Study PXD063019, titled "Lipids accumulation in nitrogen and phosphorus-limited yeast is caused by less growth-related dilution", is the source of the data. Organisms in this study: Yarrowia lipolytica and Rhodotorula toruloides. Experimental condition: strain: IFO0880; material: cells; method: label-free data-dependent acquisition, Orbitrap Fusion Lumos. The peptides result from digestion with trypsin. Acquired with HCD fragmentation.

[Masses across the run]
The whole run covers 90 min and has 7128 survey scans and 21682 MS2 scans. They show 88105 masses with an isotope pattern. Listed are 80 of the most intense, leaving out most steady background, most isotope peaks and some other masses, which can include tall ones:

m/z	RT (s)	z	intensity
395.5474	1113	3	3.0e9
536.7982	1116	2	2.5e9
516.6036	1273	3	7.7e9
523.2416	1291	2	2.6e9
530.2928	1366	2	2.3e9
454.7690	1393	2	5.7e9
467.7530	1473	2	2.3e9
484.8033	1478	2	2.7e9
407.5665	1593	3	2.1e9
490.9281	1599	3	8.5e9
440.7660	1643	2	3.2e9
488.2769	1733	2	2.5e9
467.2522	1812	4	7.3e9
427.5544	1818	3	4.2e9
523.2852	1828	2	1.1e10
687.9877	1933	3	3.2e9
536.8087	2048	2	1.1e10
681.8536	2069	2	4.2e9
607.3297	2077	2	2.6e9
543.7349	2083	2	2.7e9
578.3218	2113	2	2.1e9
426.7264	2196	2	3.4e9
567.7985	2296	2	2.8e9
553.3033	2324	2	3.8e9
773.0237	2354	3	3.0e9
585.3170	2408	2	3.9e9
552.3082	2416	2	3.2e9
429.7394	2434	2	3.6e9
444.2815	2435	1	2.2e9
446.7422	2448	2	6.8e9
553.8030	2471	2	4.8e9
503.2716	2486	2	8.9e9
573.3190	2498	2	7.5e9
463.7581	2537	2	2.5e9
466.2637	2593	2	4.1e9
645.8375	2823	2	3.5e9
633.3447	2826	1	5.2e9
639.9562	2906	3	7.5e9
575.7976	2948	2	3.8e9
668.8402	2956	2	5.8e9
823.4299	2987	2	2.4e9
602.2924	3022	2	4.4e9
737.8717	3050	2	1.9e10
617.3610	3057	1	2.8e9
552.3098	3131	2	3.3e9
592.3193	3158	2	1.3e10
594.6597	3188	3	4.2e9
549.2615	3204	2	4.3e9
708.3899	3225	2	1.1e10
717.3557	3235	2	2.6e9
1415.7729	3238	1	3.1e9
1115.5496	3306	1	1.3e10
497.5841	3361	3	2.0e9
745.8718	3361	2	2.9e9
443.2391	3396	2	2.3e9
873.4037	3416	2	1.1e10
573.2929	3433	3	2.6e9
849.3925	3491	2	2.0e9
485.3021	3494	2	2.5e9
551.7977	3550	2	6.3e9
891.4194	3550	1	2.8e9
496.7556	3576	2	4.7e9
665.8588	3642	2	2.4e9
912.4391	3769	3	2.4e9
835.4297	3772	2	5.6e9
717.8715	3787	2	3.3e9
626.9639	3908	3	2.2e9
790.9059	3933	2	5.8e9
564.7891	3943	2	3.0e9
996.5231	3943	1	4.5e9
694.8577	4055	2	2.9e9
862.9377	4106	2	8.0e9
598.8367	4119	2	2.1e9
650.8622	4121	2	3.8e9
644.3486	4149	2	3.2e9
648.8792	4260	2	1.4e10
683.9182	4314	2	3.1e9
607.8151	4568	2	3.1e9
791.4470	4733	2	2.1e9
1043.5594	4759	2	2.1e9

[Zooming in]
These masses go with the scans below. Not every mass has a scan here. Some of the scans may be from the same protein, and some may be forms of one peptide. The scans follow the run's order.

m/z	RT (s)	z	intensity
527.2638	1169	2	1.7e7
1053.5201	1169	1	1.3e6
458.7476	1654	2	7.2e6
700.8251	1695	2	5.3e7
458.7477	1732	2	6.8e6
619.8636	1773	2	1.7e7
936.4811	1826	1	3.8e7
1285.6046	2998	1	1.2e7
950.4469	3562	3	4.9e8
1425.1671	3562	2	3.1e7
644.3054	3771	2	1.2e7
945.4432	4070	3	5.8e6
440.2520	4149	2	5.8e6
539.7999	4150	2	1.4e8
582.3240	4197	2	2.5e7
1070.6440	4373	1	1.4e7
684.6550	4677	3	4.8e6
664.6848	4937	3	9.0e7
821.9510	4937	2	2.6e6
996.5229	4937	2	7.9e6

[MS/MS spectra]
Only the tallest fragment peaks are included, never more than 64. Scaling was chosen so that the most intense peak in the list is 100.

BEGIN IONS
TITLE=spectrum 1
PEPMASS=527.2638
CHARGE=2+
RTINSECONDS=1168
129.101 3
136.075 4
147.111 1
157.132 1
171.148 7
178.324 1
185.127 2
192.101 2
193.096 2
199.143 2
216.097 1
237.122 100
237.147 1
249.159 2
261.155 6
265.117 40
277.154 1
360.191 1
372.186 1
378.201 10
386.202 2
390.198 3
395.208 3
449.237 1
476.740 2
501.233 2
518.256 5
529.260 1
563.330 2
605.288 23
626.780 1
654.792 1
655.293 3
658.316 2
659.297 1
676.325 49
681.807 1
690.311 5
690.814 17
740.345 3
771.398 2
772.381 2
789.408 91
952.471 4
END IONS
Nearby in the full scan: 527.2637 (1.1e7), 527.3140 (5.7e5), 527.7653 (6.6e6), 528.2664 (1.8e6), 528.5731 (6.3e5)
Fragment ions:
129.101: y1-H2O
136.075: imm Y
147.111: y1
157.132: internal LA-CO
185.127: internal LA
216.097: internal SQ
237.122: a2
249.159: internal YL-CO
261.155: y2
265.117: b2
277.154: internal YL
360.191: b3-H2O
372.186: y3-H2O
378.201: b3
386.202: y7-H2O++
390.198: y3
395.208: y7++
449.237: b4
476.740: y8++
501.233: y4-NH3
518.256: y4
605.288: y5
658.316: y6-H2O
659.297: y6-NH3
676.325: y6
771.398: y7-H2O
772.381: y7-NH3
789.408: y7
952.471: y8
Putative IDs:
1) TYLASQENK, 0.99
Protein: BY PROTMAP: gi|472582181|gb|EMS19877.1| elongation factor 1-gamma [Rhodosporidium toruloides NP11] gi|647399716|emb|CDR44662.1| RHTO0S09e07470g1_1 [Rhodosporidium toruloides] (FGENESH: predicted gene_11.39, A0A0K3CLU9)

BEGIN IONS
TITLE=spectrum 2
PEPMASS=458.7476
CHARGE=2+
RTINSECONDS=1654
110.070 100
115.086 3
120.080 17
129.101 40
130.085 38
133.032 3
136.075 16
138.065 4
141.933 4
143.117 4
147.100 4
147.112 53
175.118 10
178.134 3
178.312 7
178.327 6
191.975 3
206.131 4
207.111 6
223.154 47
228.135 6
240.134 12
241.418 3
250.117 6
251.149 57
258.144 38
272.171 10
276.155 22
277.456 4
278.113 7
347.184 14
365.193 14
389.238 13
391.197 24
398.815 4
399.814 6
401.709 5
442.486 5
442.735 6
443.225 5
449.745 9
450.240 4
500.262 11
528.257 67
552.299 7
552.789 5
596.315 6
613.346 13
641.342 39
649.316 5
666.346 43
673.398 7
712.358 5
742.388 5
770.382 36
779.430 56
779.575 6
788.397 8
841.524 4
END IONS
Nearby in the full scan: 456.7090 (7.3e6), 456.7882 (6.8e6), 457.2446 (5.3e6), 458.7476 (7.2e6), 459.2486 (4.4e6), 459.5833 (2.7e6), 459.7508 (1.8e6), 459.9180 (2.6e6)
Fragment ions:
110.070: imm H
129.101: y1-H2O
130.085: y1-NH3
136.075: imm Y
147.112: y1
223.154: a2
228.135: internal LN
250.117: internal NY-CO
251.149: b2
258.144: y2-H2O
276.155: y2
278.113: internal NY
347.184: b3-H2O
365.193: b3
389.238: y3
391.197: internal LNY
449.745: precursor-H2O++
450.240: precursor-NH3++
500.262: a4
528.257: b4
552.299: y4
613.346: a5
641.342: b5
649.316: y5-NH3
666.346: y5
742.388: a6
770.382: b6
779.430: y6
Putative IDs:
1) HLNYLEK, 0.99
Protein: BY PROTMAP: gi|472582181|gb|EMS19877.1| elongation factor 1-gamma [Rhodosporidium toruloides NP11] gi|647399716|emb|CDR44662.1| RHTO0S09e07470g1_1 [Rhodosporidium toruloides] (FGENESH: predicted gene_11.39, A0A0K3CLU9)

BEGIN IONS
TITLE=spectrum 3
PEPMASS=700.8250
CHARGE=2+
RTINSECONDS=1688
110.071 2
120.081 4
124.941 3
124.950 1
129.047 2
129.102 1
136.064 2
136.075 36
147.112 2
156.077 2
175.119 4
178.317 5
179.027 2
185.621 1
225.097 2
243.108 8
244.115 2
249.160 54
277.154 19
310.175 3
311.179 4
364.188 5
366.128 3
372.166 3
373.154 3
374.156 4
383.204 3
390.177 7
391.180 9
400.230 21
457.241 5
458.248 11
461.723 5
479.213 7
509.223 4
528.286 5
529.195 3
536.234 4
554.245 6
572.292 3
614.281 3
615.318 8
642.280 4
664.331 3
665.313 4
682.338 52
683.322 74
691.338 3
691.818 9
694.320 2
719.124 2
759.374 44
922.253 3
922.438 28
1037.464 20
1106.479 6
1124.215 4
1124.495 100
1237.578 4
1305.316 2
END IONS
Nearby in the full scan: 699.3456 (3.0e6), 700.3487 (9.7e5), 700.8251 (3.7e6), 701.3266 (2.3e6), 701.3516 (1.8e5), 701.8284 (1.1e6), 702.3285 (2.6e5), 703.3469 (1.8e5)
Fragment ions:
136.075: imm Y
175.119: y1
249.160: a2
277.154: b2
364.188: b3
366.128: internal SDY
383.204: y3-NH3
400.230: y3
461.723: y8++
479.213: b4
528.286: y4
614.281: a5
615.318: y5
642.280: b5
691.818: precursor-H2O++
759.374: y7
922.438: y8
1037.464: y9
1106.479: y10-H2O
1124.495: y10
1237.578: y11
Putative IDs:
1) YLSDYGSSQPQR, 0.99
Protein: Coronin (FGENESH: predicted gene_1.555, A0A0K3C4W7)

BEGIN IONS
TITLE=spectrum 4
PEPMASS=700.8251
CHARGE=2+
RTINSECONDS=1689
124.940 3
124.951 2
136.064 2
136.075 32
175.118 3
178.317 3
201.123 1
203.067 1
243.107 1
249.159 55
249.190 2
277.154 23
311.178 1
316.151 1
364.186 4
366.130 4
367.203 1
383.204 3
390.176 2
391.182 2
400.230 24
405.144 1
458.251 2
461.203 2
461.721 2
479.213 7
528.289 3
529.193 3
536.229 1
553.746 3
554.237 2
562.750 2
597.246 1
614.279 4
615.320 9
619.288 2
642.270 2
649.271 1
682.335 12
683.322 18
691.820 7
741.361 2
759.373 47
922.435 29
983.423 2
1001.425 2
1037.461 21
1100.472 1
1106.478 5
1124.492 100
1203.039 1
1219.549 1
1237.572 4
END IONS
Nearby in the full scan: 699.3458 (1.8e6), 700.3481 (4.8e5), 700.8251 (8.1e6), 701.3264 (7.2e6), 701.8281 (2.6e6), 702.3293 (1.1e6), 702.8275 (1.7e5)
Same precursor as scan 3 and at about the same time. Recurring here: that scan's y4, y5, y7, y8, y8++, y9, y10 and y11.
Fragment ions:
136.075: imm Y
175.118: y1
201.123: internal LS
203.067: internal SD
249.159: a2
277.154: b2
316.151: internal LSD
364.186: b3
366.130: internal SDY
383.204: y3-NH3
400.230: y3
461.203: b4-H2O
461.721: y8++
479.213: b4
528.289: y4
553.746: y10-H2O++
554.237: y10-NH3++
562.750: y10++
614.279: a5
615.320: y5
619.288: y11++
642.270: b5
691.820: precursor-H2O++
741.361: y7-H2O
759.373: y7
922.435: y8
1001.425: b9
1037.461: y9
1106.478: y10-H2O
1124.492: y10
1237.572: y11
Putative IDs:
1) YLSDYGSSQPQR, 0.99
Protein: Coronin (FGENESH: predicted gene_1.555, A0A0K3C4W7)

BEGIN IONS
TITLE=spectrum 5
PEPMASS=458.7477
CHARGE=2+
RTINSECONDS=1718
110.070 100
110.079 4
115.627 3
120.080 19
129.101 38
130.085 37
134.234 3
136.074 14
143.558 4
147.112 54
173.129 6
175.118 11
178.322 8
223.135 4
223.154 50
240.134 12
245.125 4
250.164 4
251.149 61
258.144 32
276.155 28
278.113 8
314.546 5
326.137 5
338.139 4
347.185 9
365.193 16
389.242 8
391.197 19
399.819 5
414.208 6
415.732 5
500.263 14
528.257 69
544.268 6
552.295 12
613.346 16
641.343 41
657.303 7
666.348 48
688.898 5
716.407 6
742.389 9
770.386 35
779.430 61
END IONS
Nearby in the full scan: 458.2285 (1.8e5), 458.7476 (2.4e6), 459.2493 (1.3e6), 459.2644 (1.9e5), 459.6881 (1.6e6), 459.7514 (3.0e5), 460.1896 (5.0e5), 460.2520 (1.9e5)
The same precursor as scan 2. Shared peaks include that scan's b5, b6, y1, y2, y3, y4, y5 and y6.
Fragment ions:
110.070: imm H
129.101: y1-H2O
130.085: y1-NH3
136.074: imm Y
147.112: y1
223.154: a2
251.149: b2
258.144: y2-H2O
276.155: y2
278.113: internal NY
347.185: b3-H2O
365.193: b3
389.242: y3
391.197: internal LNY
500.263: a4
528.257: b4
552.295: y4
613.346: a5
641.343: b5
666.348: y5
742.389: a6
770.386: b6
779.430: y6
Putative IDs:
1) HLNYLEK, 0.99
Protein: BY PROTMAP: gi|472582181|gb|EMS19877.1| elongation factor 1-gamma [Rhodosporidium toruloides NP11] gi|647399716|emb|CDR44662.1| RHTO0S09e07470g1_1 [Rhodosporidium toruloides] (FGENESH: predicted gene_11.39, A0A0K3CLU9)

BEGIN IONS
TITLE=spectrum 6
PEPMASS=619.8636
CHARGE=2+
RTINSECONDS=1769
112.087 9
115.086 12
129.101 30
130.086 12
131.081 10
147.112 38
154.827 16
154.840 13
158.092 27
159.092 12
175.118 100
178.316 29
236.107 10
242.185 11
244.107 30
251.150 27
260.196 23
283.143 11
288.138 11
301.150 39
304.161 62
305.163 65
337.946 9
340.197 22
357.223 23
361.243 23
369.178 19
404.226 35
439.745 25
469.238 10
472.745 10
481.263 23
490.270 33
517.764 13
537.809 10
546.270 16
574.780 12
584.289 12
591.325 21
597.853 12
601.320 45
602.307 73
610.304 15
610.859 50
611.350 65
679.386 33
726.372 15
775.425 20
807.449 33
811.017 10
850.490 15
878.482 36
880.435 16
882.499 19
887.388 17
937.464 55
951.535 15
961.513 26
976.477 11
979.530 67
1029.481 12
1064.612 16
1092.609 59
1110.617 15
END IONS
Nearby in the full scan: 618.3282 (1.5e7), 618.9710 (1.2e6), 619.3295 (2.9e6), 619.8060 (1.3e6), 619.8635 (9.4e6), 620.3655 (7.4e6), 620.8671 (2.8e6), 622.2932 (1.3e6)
Fragment ions:
112.087: imm R-NH3
129.101: y1-H2O
130.086: y1-NH3
147.112: y1
242.185: y2-H2O
260.196: y2
301.150: internal QAT
340.197: b6++
357.223: b3
361.243: y3
404.226: b7++
439.745: b8++
481.263: b9-H2O++
490.270: b9++
537.809: b10-H2O++
610.859: precursor-H2O++
611.350: precursor-NH3++
679.386: b6
807.449: b7
850.490: a8
878.482: b8
882.499: y8
951.535: a9
961.513: b9-H2O
979.530: b9
1064.612: y10-H2O
1092.609: b10
Putative IDs:
1) RLSPPQQATLK, 0.85
Protein: Rho GTPase activation protein domain containing protein (Rt10032_c07g3085, A0A511KFB5)

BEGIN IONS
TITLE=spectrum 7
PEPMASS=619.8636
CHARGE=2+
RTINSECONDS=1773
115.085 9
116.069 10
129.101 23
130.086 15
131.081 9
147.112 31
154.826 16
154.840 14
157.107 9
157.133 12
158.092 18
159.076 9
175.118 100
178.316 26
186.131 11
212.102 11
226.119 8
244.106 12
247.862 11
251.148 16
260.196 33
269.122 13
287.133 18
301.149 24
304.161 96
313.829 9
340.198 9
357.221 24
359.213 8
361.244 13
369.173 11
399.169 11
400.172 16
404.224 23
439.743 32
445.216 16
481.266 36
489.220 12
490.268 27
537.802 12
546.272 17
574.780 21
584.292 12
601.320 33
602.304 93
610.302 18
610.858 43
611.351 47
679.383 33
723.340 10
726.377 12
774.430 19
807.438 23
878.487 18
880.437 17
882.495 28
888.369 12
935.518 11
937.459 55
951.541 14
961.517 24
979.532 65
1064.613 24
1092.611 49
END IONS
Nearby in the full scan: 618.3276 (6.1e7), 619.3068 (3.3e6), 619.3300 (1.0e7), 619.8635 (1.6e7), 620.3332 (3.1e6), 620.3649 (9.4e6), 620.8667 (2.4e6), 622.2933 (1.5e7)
The same precursor as scan 6 and at about the same time. Shared peaks include scan 6's b8++, b9, b9++, b10, y1, y2, y3 and y8.
Fragment ions:
129.101: y1-H2O
130.086: y1-NH3
147.112: y1
226.119: internal PQ
260.196: y2
301.149: internal QAT
340.198: b6++
357.221: b3
361.244: y3
404.224: b7++
439.743: b8++
481.266: b9-H2O++
490.268: b9++
537.802: b10-H2O++
610.858: precursor-H2O++
611.351: precursor-NH3++
679.383: b6
807.438: b7
878.487: b8
882.495: y8
951.541: y9-H2O
961.517: b9-H2O
979.532: b9
1064.613: y10-H2O
1092.611: b10
Putative IDs:
1) RLSPPQQATLK, 0.85
Protein: Rho GTPase activation protein domain containing protein (Rt10032_c07g3085, A0A511KFB5)

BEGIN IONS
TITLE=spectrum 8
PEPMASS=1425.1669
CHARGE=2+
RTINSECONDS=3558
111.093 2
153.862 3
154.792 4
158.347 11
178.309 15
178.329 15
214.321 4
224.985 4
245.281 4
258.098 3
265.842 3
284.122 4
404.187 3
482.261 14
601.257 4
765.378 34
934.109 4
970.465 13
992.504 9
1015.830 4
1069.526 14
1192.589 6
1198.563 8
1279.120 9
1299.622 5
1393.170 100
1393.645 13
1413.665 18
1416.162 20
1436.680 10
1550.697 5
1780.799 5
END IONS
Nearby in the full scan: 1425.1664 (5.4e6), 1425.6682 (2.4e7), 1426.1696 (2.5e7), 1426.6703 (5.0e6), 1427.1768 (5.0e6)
Fragment ions:
284.122: internal PAD
482.261: y4
765.378: y7
970.465: b8
992.504: y10
1069.526: b9
1192.589: y12
1198.563: b10
1279.120: y24++
1299.622: b11
1393.170: precursor-CH4SO++
1413.665: b12
1416.162: precursor-H2O++
1436.680: y14
1550.697: y15
1780.799: y17
Putative IDs:
1) YEGIQLEHVETNPM[Oxidation]AEGGLPADYTAK, 0.90
Protein: BY PROTMAP: gi|472582181|gb|EMS19877.1| elongation factor 1-gamma [Rhodosporidium toruloides NP11] gi|647399716|emb|CDR44662.1| RHTO0S09e07470g1_1 [Rhodosporidium toruloides] (FGENESH: predicted gene_11.39, A0A0K3CLU9)

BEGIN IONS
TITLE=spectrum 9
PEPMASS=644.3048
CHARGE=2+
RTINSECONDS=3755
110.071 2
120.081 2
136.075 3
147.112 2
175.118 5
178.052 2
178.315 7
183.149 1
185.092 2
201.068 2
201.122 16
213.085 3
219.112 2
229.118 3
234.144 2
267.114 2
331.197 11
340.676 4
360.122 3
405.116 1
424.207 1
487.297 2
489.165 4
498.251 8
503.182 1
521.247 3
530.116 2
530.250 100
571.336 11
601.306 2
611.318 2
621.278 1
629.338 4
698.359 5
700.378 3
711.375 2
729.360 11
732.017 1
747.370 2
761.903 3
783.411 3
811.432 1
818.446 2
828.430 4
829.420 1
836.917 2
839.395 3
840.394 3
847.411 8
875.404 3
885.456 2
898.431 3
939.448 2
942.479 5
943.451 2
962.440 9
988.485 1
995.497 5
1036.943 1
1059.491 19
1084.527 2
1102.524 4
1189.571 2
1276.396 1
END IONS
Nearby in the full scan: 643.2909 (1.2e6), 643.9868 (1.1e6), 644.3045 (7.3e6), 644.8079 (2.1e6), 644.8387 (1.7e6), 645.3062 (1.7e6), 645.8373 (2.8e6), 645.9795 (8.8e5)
Fragment ions:
175.118: y1
185.092: internal PD-CO
201.122: a2
213.085: internal PD
229.118: b2
360.122: internal PDM[Oxidation]
424.207: y6++
489.165: internal PDM[Oxidation]E
498.251: y8-CH4SO++
521.247: y8-H2O++
530.250: y8++
571.336: y4
700.378: y5
783.411: y6-CH4SO
847.411: y6
962.440: y7
995.497: y8-CH4SO
1059.491: y8
Putative IDs:
1) DLPDM[Oxidation]EPLWR, 0.99
Protein: Coronin (FGENESH: predicted gene_1.555, A0A0K3C4W7)

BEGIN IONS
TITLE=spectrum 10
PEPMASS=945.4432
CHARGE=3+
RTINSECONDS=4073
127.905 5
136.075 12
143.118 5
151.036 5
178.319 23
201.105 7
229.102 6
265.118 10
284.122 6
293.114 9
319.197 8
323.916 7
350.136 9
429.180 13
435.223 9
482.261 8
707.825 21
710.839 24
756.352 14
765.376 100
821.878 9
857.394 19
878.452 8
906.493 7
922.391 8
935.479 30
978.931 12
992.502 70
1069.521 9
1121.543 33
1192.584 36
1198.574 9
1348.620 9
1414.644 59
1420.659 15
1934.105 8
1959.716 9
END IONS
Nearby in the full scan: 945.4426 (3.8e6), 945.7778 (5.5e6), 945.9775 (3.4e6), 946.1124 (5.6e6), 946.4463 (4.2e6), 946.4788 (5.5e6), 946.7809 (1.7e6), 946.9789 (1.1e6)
Against scan 8, the neutral mass is about 15.01 Da lighter. Recurring here: that scan's b9, b10, y4, y7, y10 and y12.
Fragment ions:
136.075: imm Y
201.105: internal PM-CO
229.102: internal PM
265.118: a2
284.122: internal PAD
293.114: b2
319.197: y3
350.136: b3
429.180: internal PMAE
482.261: y4
707.825: b12++
710.839: y14++
756.352: b13++
765.376: y7
821.878: b14++
857.394: b15++
878.452: y8
935.479: y9
978.931: b18++
992.502: y10
1069.521: b9
1121.543: y11
1192.584: y12
1198.574: b10
1414.644: b12
1420.659: y14
Putative IDs:
1) YEGIQLEHVETN[Deamidated]PMAEGGLPADYTAK, 0.95
Protein: BY PROTMAP: gi|472582181|gb|EMS19877.1| elongation factor 1-gamma [Rhodosporidium toruloides NP11] gi|647399716|emb|CDR44662.1| RHTO0S09e07470g1_1 [Rhodosporidium toruloides] (FGENESH: predicted gene_11.39, A0A0K3CLU9)

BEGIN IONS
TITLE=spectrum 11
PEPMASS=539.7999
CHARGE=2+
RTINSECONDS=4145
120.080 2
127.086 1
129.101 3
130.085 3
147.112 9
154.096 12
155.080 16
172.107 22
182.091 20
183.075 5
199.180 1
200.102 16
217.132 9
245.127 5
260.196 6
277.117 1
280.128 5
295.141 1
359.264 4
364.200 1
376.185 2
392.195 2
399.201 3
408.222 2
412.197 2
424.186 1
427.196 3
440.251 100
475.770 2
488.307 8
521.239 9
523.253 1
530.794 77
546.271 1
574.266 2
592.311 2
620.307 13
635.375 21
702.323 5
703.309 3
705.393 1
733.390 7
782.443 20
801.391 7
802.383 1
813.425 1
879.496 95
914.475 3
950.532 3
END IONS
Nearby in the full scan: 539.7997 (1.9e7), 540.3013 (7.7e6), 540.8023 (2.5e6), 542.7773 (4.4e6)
Fragment ions:
120.080: imm F
129.101: y1-H2O
130.085: y1-NH3
147.112: y1
172.107: a2
182.091: b2-H2O
183.075: b2-NH3
200.102: b2
217.132: internal PF-CO
245.127: internal PF
260.196: y2
277.117: internal FE
280.128: b3-NH3
359.264: y3
376.185: internal FEV
392.195: internal PFF
424.186: internal FFE
427.196: b4-NH3
440.251: y7++
475.770: y8++
488.307: y4
521.239: internal PFFE
523.253: internal FFEV
530.794: precursor-H2O++
574.266: b5-NH3
620.307: internal PFFEV
635.375: y5
702.323: b6-H2O
703.309: b6-NH3
733.390: internal PFFEVI
782.443: y6
801.391: b7-H2O
802.383: b7-NH3
879.496: y7
914.475: b8-H2O
950.532: y8
Putative IDs:
1) QAPFFEVIK, 0.99
Protein: BY PROTMAP: gi|472582181|gb|EMS19877.1| elongation factor 1-gamma [Rhodosporidium toruloides NP11] gi|647399716|emb|CDR44662.1| RHTO0S09e07470g1_1 [Rhodosporidium toruloides] (FGENESH: predicted gene_11.39, A0A0K3CLU9)

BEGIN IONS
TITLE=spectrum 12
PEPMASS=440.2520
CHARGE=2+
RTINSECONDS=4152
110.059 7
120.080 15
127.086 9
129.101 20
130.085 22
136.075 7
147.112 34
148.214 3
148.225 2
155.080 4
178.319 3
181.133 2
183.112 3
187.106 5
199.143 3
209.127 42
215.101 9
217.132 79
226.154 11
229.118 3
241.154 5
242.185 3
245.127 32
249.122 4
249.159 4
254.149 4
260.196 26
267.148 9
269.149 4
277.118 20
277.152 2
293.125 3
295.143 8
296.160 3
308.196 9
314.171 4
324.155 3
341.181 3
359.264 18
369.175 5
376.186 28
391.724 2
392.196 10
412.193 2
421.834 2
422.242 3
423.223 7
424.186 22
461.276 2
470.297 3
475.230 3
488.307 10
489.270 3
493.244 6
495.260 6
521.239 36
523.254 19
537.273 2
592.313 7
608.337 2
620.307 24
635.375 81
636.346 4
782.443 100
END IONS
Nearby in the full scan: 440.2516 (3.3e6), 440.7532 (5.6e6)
Compared with scan 11, this peptide measures about 199.10 Da lighter. The two peak together, so the shorter may have broken off the longer in the ion source. Shared peaks include that scan's y1, y2, y3, y4, y5 and y6.
Fragment ions:
120.080: imm F
129.101: y1-H2O
130.085: y1-NH3
147.112: y1
217.132: a2
229.118: internal EV
242.185: y2-H2O
245.127: b2
249.122: internal FE-CO
260.196: y2
267.148: internal FF-CO
277.118: internal FE
295.143: internal FF
359.264: y3
376.186: internal FEV
391.724: y6++
392.196: b3
424.186: internal FFE
470.297: y4-H2O
488.307: y4
489.270: internal FEVI
493.244: a4
521.239: b4
523.254: internal FFEV
592.313: a5
620.307: b5
635.375: y5
782.443: y6
Putative IDs:
1) PFFEVIK, 0.99
Protein: BY PROTMAP: gi|472582181|gb|EMS19877.1| elongation factor 1-gamma [Rhodosporidium toruloides NP11] gi|647399716|emb|CDR44662.1| RHTO0S09e07470g1_1 [Rhodosporidium toruloides] (FGENESH: predicted gene_11.39, A0A0K3CLU9)

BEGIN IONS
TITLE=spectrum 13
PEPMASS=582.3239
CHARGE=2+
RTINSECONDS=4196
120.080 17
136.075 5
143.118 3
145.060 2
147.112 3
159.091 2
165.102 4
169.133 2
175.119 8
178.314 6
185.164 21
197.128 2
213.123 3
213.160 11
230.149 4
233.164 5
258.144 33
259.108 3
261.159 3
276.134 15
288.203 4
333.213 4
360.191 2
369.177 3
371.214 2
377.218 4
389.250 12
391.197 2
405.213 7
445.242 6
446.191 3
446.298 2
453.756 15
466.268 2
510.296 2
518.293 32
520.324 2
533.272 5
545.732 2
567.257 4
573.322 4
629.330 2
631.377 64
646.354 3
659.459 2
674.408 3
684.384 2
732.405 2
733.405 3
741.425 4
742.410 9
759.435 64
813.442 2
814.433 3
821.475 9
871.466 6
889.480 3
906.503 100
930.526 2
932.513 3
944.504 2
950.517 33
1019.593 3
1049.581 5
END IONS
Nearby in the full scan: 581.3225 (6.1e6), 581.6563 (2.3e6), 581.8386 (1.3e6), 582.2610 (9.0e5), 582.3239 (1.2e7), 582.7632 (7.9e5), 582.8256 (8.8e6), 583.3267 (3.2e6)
Fragment ions:
120.080: imm F
145.060: b2
175.119: y1
230.149: a3
233.164: internal IF-CO
258.144: b3
261.159: internal IF
276.134: internal FQ
288.203: y2
371.214: y6-H2O++
377.218: a4
389.250: y3
405.213: b4
445.242: y7-NH3++
453.756: y7++
510.296: y8++
518.293: y4
533.272: b5
573.322: precursor-H2O++
629.330: b6-NH3
631.377: y5
646.354: b6
741.425: y6-H2O
742.410: y6-NH3
759.435: y6
889.480: y7-NH3
906.503: y7
1019.593: y8
Putative IDs:
1) SGIFQLETLR, 0.99
Protein: Rho GTPase activation protein domain containing protein (Rt10032_c07g3085, A0A511KFB5)

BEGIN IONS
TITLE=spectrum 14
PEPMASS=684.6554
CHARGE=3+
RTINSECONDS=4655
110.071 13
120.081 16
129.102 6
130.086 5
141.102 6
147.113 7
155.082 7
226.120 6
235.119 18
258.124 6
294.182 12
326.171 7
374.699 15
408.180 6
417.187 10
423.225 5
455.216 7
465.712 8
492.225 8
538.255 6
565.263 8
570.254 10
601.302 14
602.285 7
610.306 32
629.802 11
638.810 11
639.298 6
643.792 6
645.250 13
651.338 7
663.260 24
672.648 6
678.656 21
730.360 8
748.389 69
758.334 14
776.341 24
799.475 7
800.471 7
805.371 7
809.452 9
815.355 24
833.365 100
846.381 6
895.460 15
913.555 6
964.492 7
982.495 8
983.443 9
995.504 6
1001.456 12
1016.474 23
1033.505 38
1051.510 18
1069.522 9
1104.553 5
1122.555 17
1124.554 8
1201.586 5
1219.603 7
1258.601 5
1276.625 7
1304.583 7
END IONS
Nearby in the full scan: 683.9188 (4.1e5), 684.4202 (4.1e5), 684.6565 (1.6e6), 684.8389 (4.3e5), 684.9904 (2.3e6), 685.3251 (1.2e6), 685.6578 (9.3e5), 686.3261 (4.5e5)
Fragment ions:
110.071: imm H
120.081: imm F
129.102: y1-H2O
130.086: y1-NH3
147.113: y1
155.082: internal GP
226.120: internal GPA
235.119: b2
294.182: y2
326.171: y5++
374.699: y6++
408.180: b7-H2O++
417.187: b7++
423.225: y3
455.216: internal PLDE
465.712: b8++
492.225: b9-H2O++
538.255: y4
570.254: b11-H2O++
601.302: y11-H2O++
602.285: internal PLDEF
610.306: y11++
638.810: y12++
643.792: b12-H2O++
645.250: b5-H2O
651.338: y5
663.260: b5
678.656: precursor-H2O+++
748.389: y6
758.334: b6-H2O
776.341: b6
805.371: a7
815.355: b7-H2O
833.365: b7
895.460: y7
982.495: y8
983.443: b9-H2O
1001.456: b9
1033.505: y9-H2O
1051.510: y9
1122.555: y10
1201.586: y11-H2O
1219.603: y11
1258.601: y12-H2O
1276.625: y12
1304.583: b12
Putative IDs:
1) HPC[Nethylmaleimide]EALGPAS[Dehydrated]SFPLDEFK, 0.65
2) HPC[Nethylmaleimide]EALGPASS[Dehydrated]FPLDEFK, 0.20
Same sequence; the site is what is uncertain.
Protein: BY PROTMAP: gi|472582181|gb|EMS19877.1| elongation factor 1-gamma [Rhodosporidium toruloides NP11] gi|647399716|emb|CDR44662.1| RHTO0S09e07470g1_1 [Rhodosporidium toruloides] (FGENESH: predicted gene_11.39, A0A0K3CLU9)

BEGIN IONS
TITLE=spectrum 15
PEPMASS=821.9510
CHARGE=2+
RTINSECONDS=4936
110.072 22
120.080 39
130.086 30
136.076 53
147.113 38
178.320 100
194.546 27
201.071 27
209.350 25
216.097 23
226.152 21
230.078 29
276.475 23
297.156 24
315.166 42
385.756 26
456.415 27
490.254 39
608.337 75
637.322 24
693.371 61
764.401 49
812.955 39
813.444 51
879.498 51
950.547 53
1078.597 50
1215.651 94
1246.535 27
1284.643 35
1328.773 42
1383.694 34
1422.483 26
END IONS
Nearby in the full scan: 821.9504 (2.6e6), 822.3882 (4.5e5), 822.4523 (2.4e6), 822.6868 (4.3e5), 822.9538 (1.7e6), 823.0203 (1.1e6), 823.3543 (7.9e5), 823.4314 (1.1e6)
Compared with scan 11, the neutral mass is about 564.30 Da heavier. The peaks in common include that scan's y1, y7 and y8. Shifted by that mass: scan 11's b2 to 764.401 (b7 here).
Fragment ions:
110.072: imm H
120.080: imm F
130.086: y1-NH3
147.113: y1
216.097: b2
297.156: b3-H2O
315.166: b3
608.337: y10++
693.371: b6
764.401: b7
812.955: precursor-H2O++
813.444: precursor-NH3++
879.498: y7
950.547: y8
1078.597: y9
1215.651: y10
1284.643: b11
1383.694: b12
Putative IDs:
1) NTVIHQAPFFEVIK, 0.99
Protein: BY PROTMAP: gi|472582181|gb|EMS19877.1| elongation factor 1-gamma [Rhodosporidium toruloides NP11] gi|647399716|emb|CDR44662.1| RHTO0S09e07470g1_1 [Rhodosporidium toruloides] (FGENESH: predicted gene_11.39, A0A0K3CLU9)

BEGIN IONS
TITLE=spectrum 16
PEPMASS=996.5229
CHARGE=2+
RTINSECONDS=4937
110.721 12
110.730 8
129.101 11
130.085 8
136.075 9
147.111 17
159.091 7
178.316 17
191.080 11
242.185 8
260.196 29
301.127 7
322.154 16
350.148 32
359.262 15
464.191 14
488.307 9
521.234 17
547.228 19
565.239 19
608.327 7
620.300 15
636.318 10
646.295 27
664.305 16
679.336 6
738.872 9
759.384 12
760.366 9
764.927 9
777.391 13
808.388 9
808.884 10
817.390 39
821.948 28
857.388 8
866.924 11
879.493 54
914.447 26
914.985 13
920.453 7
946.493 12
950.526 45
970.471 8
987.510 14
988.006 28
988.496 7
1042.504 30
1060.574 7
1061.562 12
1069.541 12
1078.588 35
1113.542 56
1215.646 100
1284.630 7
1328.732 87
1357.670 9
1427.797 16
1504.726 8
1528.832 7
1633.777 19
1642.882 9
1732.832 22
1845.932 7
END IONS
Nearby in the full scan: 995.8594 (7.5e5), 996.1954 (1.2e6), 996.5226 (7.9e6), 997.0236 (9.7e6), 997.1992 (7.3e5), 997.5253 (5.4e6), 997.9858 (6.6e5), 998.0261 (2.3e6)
Compared with scan 15, this peptide measures about 349.14 Da heavier. The two peak together, so the shorter may have broken off the longer in the ion source. Shared peaks include that scan's y1, y7, y8, y9, y10 and y10++. Moved by the same mass: that scan's b2 to 565.239 (b4 here), b3 to 664.305 (b5 here), b6 to 1042.504 (b8 here), b7 to 1113.542 (b9 here), b11 to 1633.777 (b13 here).
Fragment ions:
129.101: y1-H2O
130.085: y1-NH3
136.075: imm Y
147.111: y1
159.091: imm W
242.185: y2-H2O
260.196: y2
301.127: internal WN
322.154: a2
350.148: b2
359.262: y3
464.191: b3
488.307: y4
521.234: internal PFFE
547.228: b4-H2O
565.239: b4
608.327: y10++
620.300: internal PFFEV
646.295: b5-H2O
664.305: b5
679.336: b11++
759.384: b6-H2O
760.366: b6-NH3
764.927: y13++
777.391: b6
808.388: b13-H2O++
808.884: b13-NH3++
817.390: b13++
821.948: y14++
866.924: b14++
879.493: y7
914.447: b7
914.985: y15++
950.526: y8
987.510: precursor-H2O++
988.006: precursor-NH3++
1042.504: b8
1060.574: y9-H2O
1061.562: y9-NH3
1078.588: y9
1113.542: b9
1215.646: y10
1328.732: y11
1357.670: b11
1427.797: y12
1504.726: b12
1528.832: y13
1633.777: b13
1642.882: y14
1732.832: b14
1845.932: b15
Putative IDs:
1) YWNTVIHQAPFFEVIK, 0.99
Protein: BY PROTMAP: gi|472582181|gb|EMS19877.1| elongation factor 1-gamma [Rhodosporidium toruloides NP11] gi|647399716|emb|CDR44662.1| RHTO0S09e07470g1_1 [Rhodosporidium toruloides] (FGENESH: predicted gene_11.39, A0A0K3CLU9)

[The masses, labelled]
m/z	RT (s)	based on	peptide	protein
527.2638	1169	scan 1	TYLASQENK	BY PROTMAP: gi|472582181|gb|EMS19877.1| elongation factor 1-gamma [Rhodosporidium toruloides NP11] gi|647399716|emb|CDR44662.1| RHTO0S09e07470g1_1 [Rhodosporidium toruloides] (A0A0K3CLU9)
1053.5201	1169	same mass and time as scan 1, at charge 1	TYLASQENK	BY PROTMAP: gi|472582181|gb|EMS19877.1| elongation factor 1-gamma [Rhodosporidium toruloides NP11] gi|647399716|emb|CDR44662.1| RHTO0S09e07470g1_1 [Rhodosporidium toruloides] (A0A0K3CLU9)
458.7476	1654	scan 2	HLNYLEK	BY PROTMAP: gi|472582181|gb|EMS19877.1| elongation factor 1-gamma [Rhodosporidium toruloides NP11] gi|647399716|emb|CDR44662.1| RHTO0S09e07470g1_1 [Rhodosporidium toruloides] (A0A0K3CLU9)
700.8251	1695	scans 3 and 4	YLSDYGSSQPQR	Coronin (A0A0K3C4W7)
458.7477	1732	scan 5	HLNYLEK	BY PROTMAP: gi|472582181|gb|EMS19877.1| elongation factor 1-gamma [Rhodosporidium toruloides NP11] gi|647399716|emb|CDR44662.1| RHTO0S09e07470g1_1 [Rhodosporidium toruloides] (A0A0K3CLU9)
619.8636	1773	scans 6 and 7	RLSPPQQATLK	Rho GTPase activation protein domain containing protein (A0A511KFB5)
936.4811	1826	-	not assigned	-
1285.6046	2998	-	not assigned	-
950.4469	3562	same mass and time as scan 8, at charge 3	YEGIQLEHVETNPM[Oxidation]AEGGLPADYTAK	BY PROTMAP: gi|472582181|gb|EMS19877.1| elongation factor 1-gamma [Rhodosporidium toruloides NP11] gi|647399716|emb|CDR44662.1| RHTO0S09e07470g1_1 [Rhodosporidium toruloides] (A0A0K3CLU9)
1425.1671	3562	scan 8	YEGIQLEHVETNPM[Oxidation]AEGGLPADYTAK	BY PROTMAP: gi|472582181|gb|EMS19877.1| elongation factor 1-gamma [Rhodosporidium toruloides NP11] gi|647399716|emb|CDR44662.1| RHTO0S09e07470g1_1 [Rhodosporidium toruloides] (A0A0K3CLU9)
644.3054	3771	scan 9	DLPDM[Oxidation]EPLWR	Coronin (A0A0K3C4W7)
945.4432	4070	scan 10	YEGIQLEHVETN[Deamidated]PMAEGGLPADYTAK	BY PROTMAP: gi|472582181|gb|EMS19877.1| elongation factor 1-gamma [Rhodosporidium toruloides NP11] gi|647399716|emb|CDR44662.1| RHTO0S09e07470g1_1 [Rhodosporidium toruloides] (A0A0K3CLU9)
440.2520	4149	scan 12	PFFEVIK	BY PROTMAP: gi|472582181|gb|EMS19877.1| elongation factor 1-gamma [Rhodosporidium toruloides NP11] gi|647399716|emb|CDR44662.1| RHTO0S09e07470g1_1 [Rhodosporidium toruloides] (A0A0K3CLU9)
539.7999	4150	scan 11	QAPFFEVIK	BY PROTMAP: gi|472582181|gb|EMS19877.1| elongation factor 1-gamma [Rhodosporidium toruloides NP11] gi|647399716|emb|CDR44662.1| RHTO0S09e07470g1_1 [Rhodosporidium toruloides] (A0A0K3CLU9)
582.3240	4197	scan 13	SGIFQLETLR	Rho GTPase activation protein domain containing protein (A0A511KFB5)
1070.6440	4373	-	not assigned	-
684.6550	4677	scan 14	HPC[Nethylmaleimide]EALGPAS[Dehydrated]SFPLDEFK (site uncertain)	BY PROTMAP: gi|472582181|gb|EMS19877.1| elongation factor 1-gamma [Rhodosporidium toruloides NP11] gi|647399716|emb|CDR44662.1| RHTO0S09e07470g1_1 [Rhodosporidium toruloides] (A0A0K3CLU9)
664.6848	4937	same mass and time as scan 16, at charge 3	YWNTVIHQAPFFEVIK	BY PROTMAP: gi|472582181|gb|EMS19877.1| elongation factor 1-gamma [Rhodosporidium toruloides NP11] gi|647399716|emb|CDR44662.1| RHTO0S09e07470g1_1 [Rhodosporidium toruloides] (A0A0K3CLU9)
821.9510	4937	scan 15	NTVIHQAPFFEVIK	BY PROTMAP: gi|472582181|gb|EMS19877.1| elongation factor 1-gamma [Rhodosporidium toruloides NP11] gi|647399716|emb|CDR44662.1| RHTO0S09e07470g1_1 [Rhodosporidium toruloides] (A0A0K3CLU9)
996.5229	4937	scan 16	YWNTVIHQAPFFEVIK	BY PROTMAP: gi|472582181|gb|EMS19877.1| elongation factor 1-gamma [Rhodosporidium toruloides NP11] gi|647399716|emb|CDR44662.1| RHTO0S09e07470g1_1 [Rhodosporidium toruloides] (A0A0K3CLU9)

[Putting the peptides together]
- Scans 1, 2, 5, 8, 10, 11, 12, 14, 15 and 16: 8 peptides of BY PROTMAP: gi|472582181|gb|EMS19877.1| elongation factor 1-gamma [Rhodosporidium toruloides NP11] gi|647399716|emb|CDR44662.1| RHTO0S09e07470g1_1 [Rhodosporidium toruloides] (FGENESH: predicted gene_11.39, A0A0K3CLU9). These scans cover residues 24-49, 73-81, 138-144, 190-205 and 257-274 of its 410 residues.
- Scans 3, 4 and 9: 2 peptides of Coronin (FGENESH: predicted gene_1.555, A0A0K3C4W7). These scans cover residues 125-134 and 310-321 of its 525 residues.
- Scans 6, 7 and 13: 2 peptides of Rho GTPase activation protein domain containing protein (Rt10032_c07g3085, A0A511KFB5). These scans cover residues 308-317 and 531-541 of its 795 residues.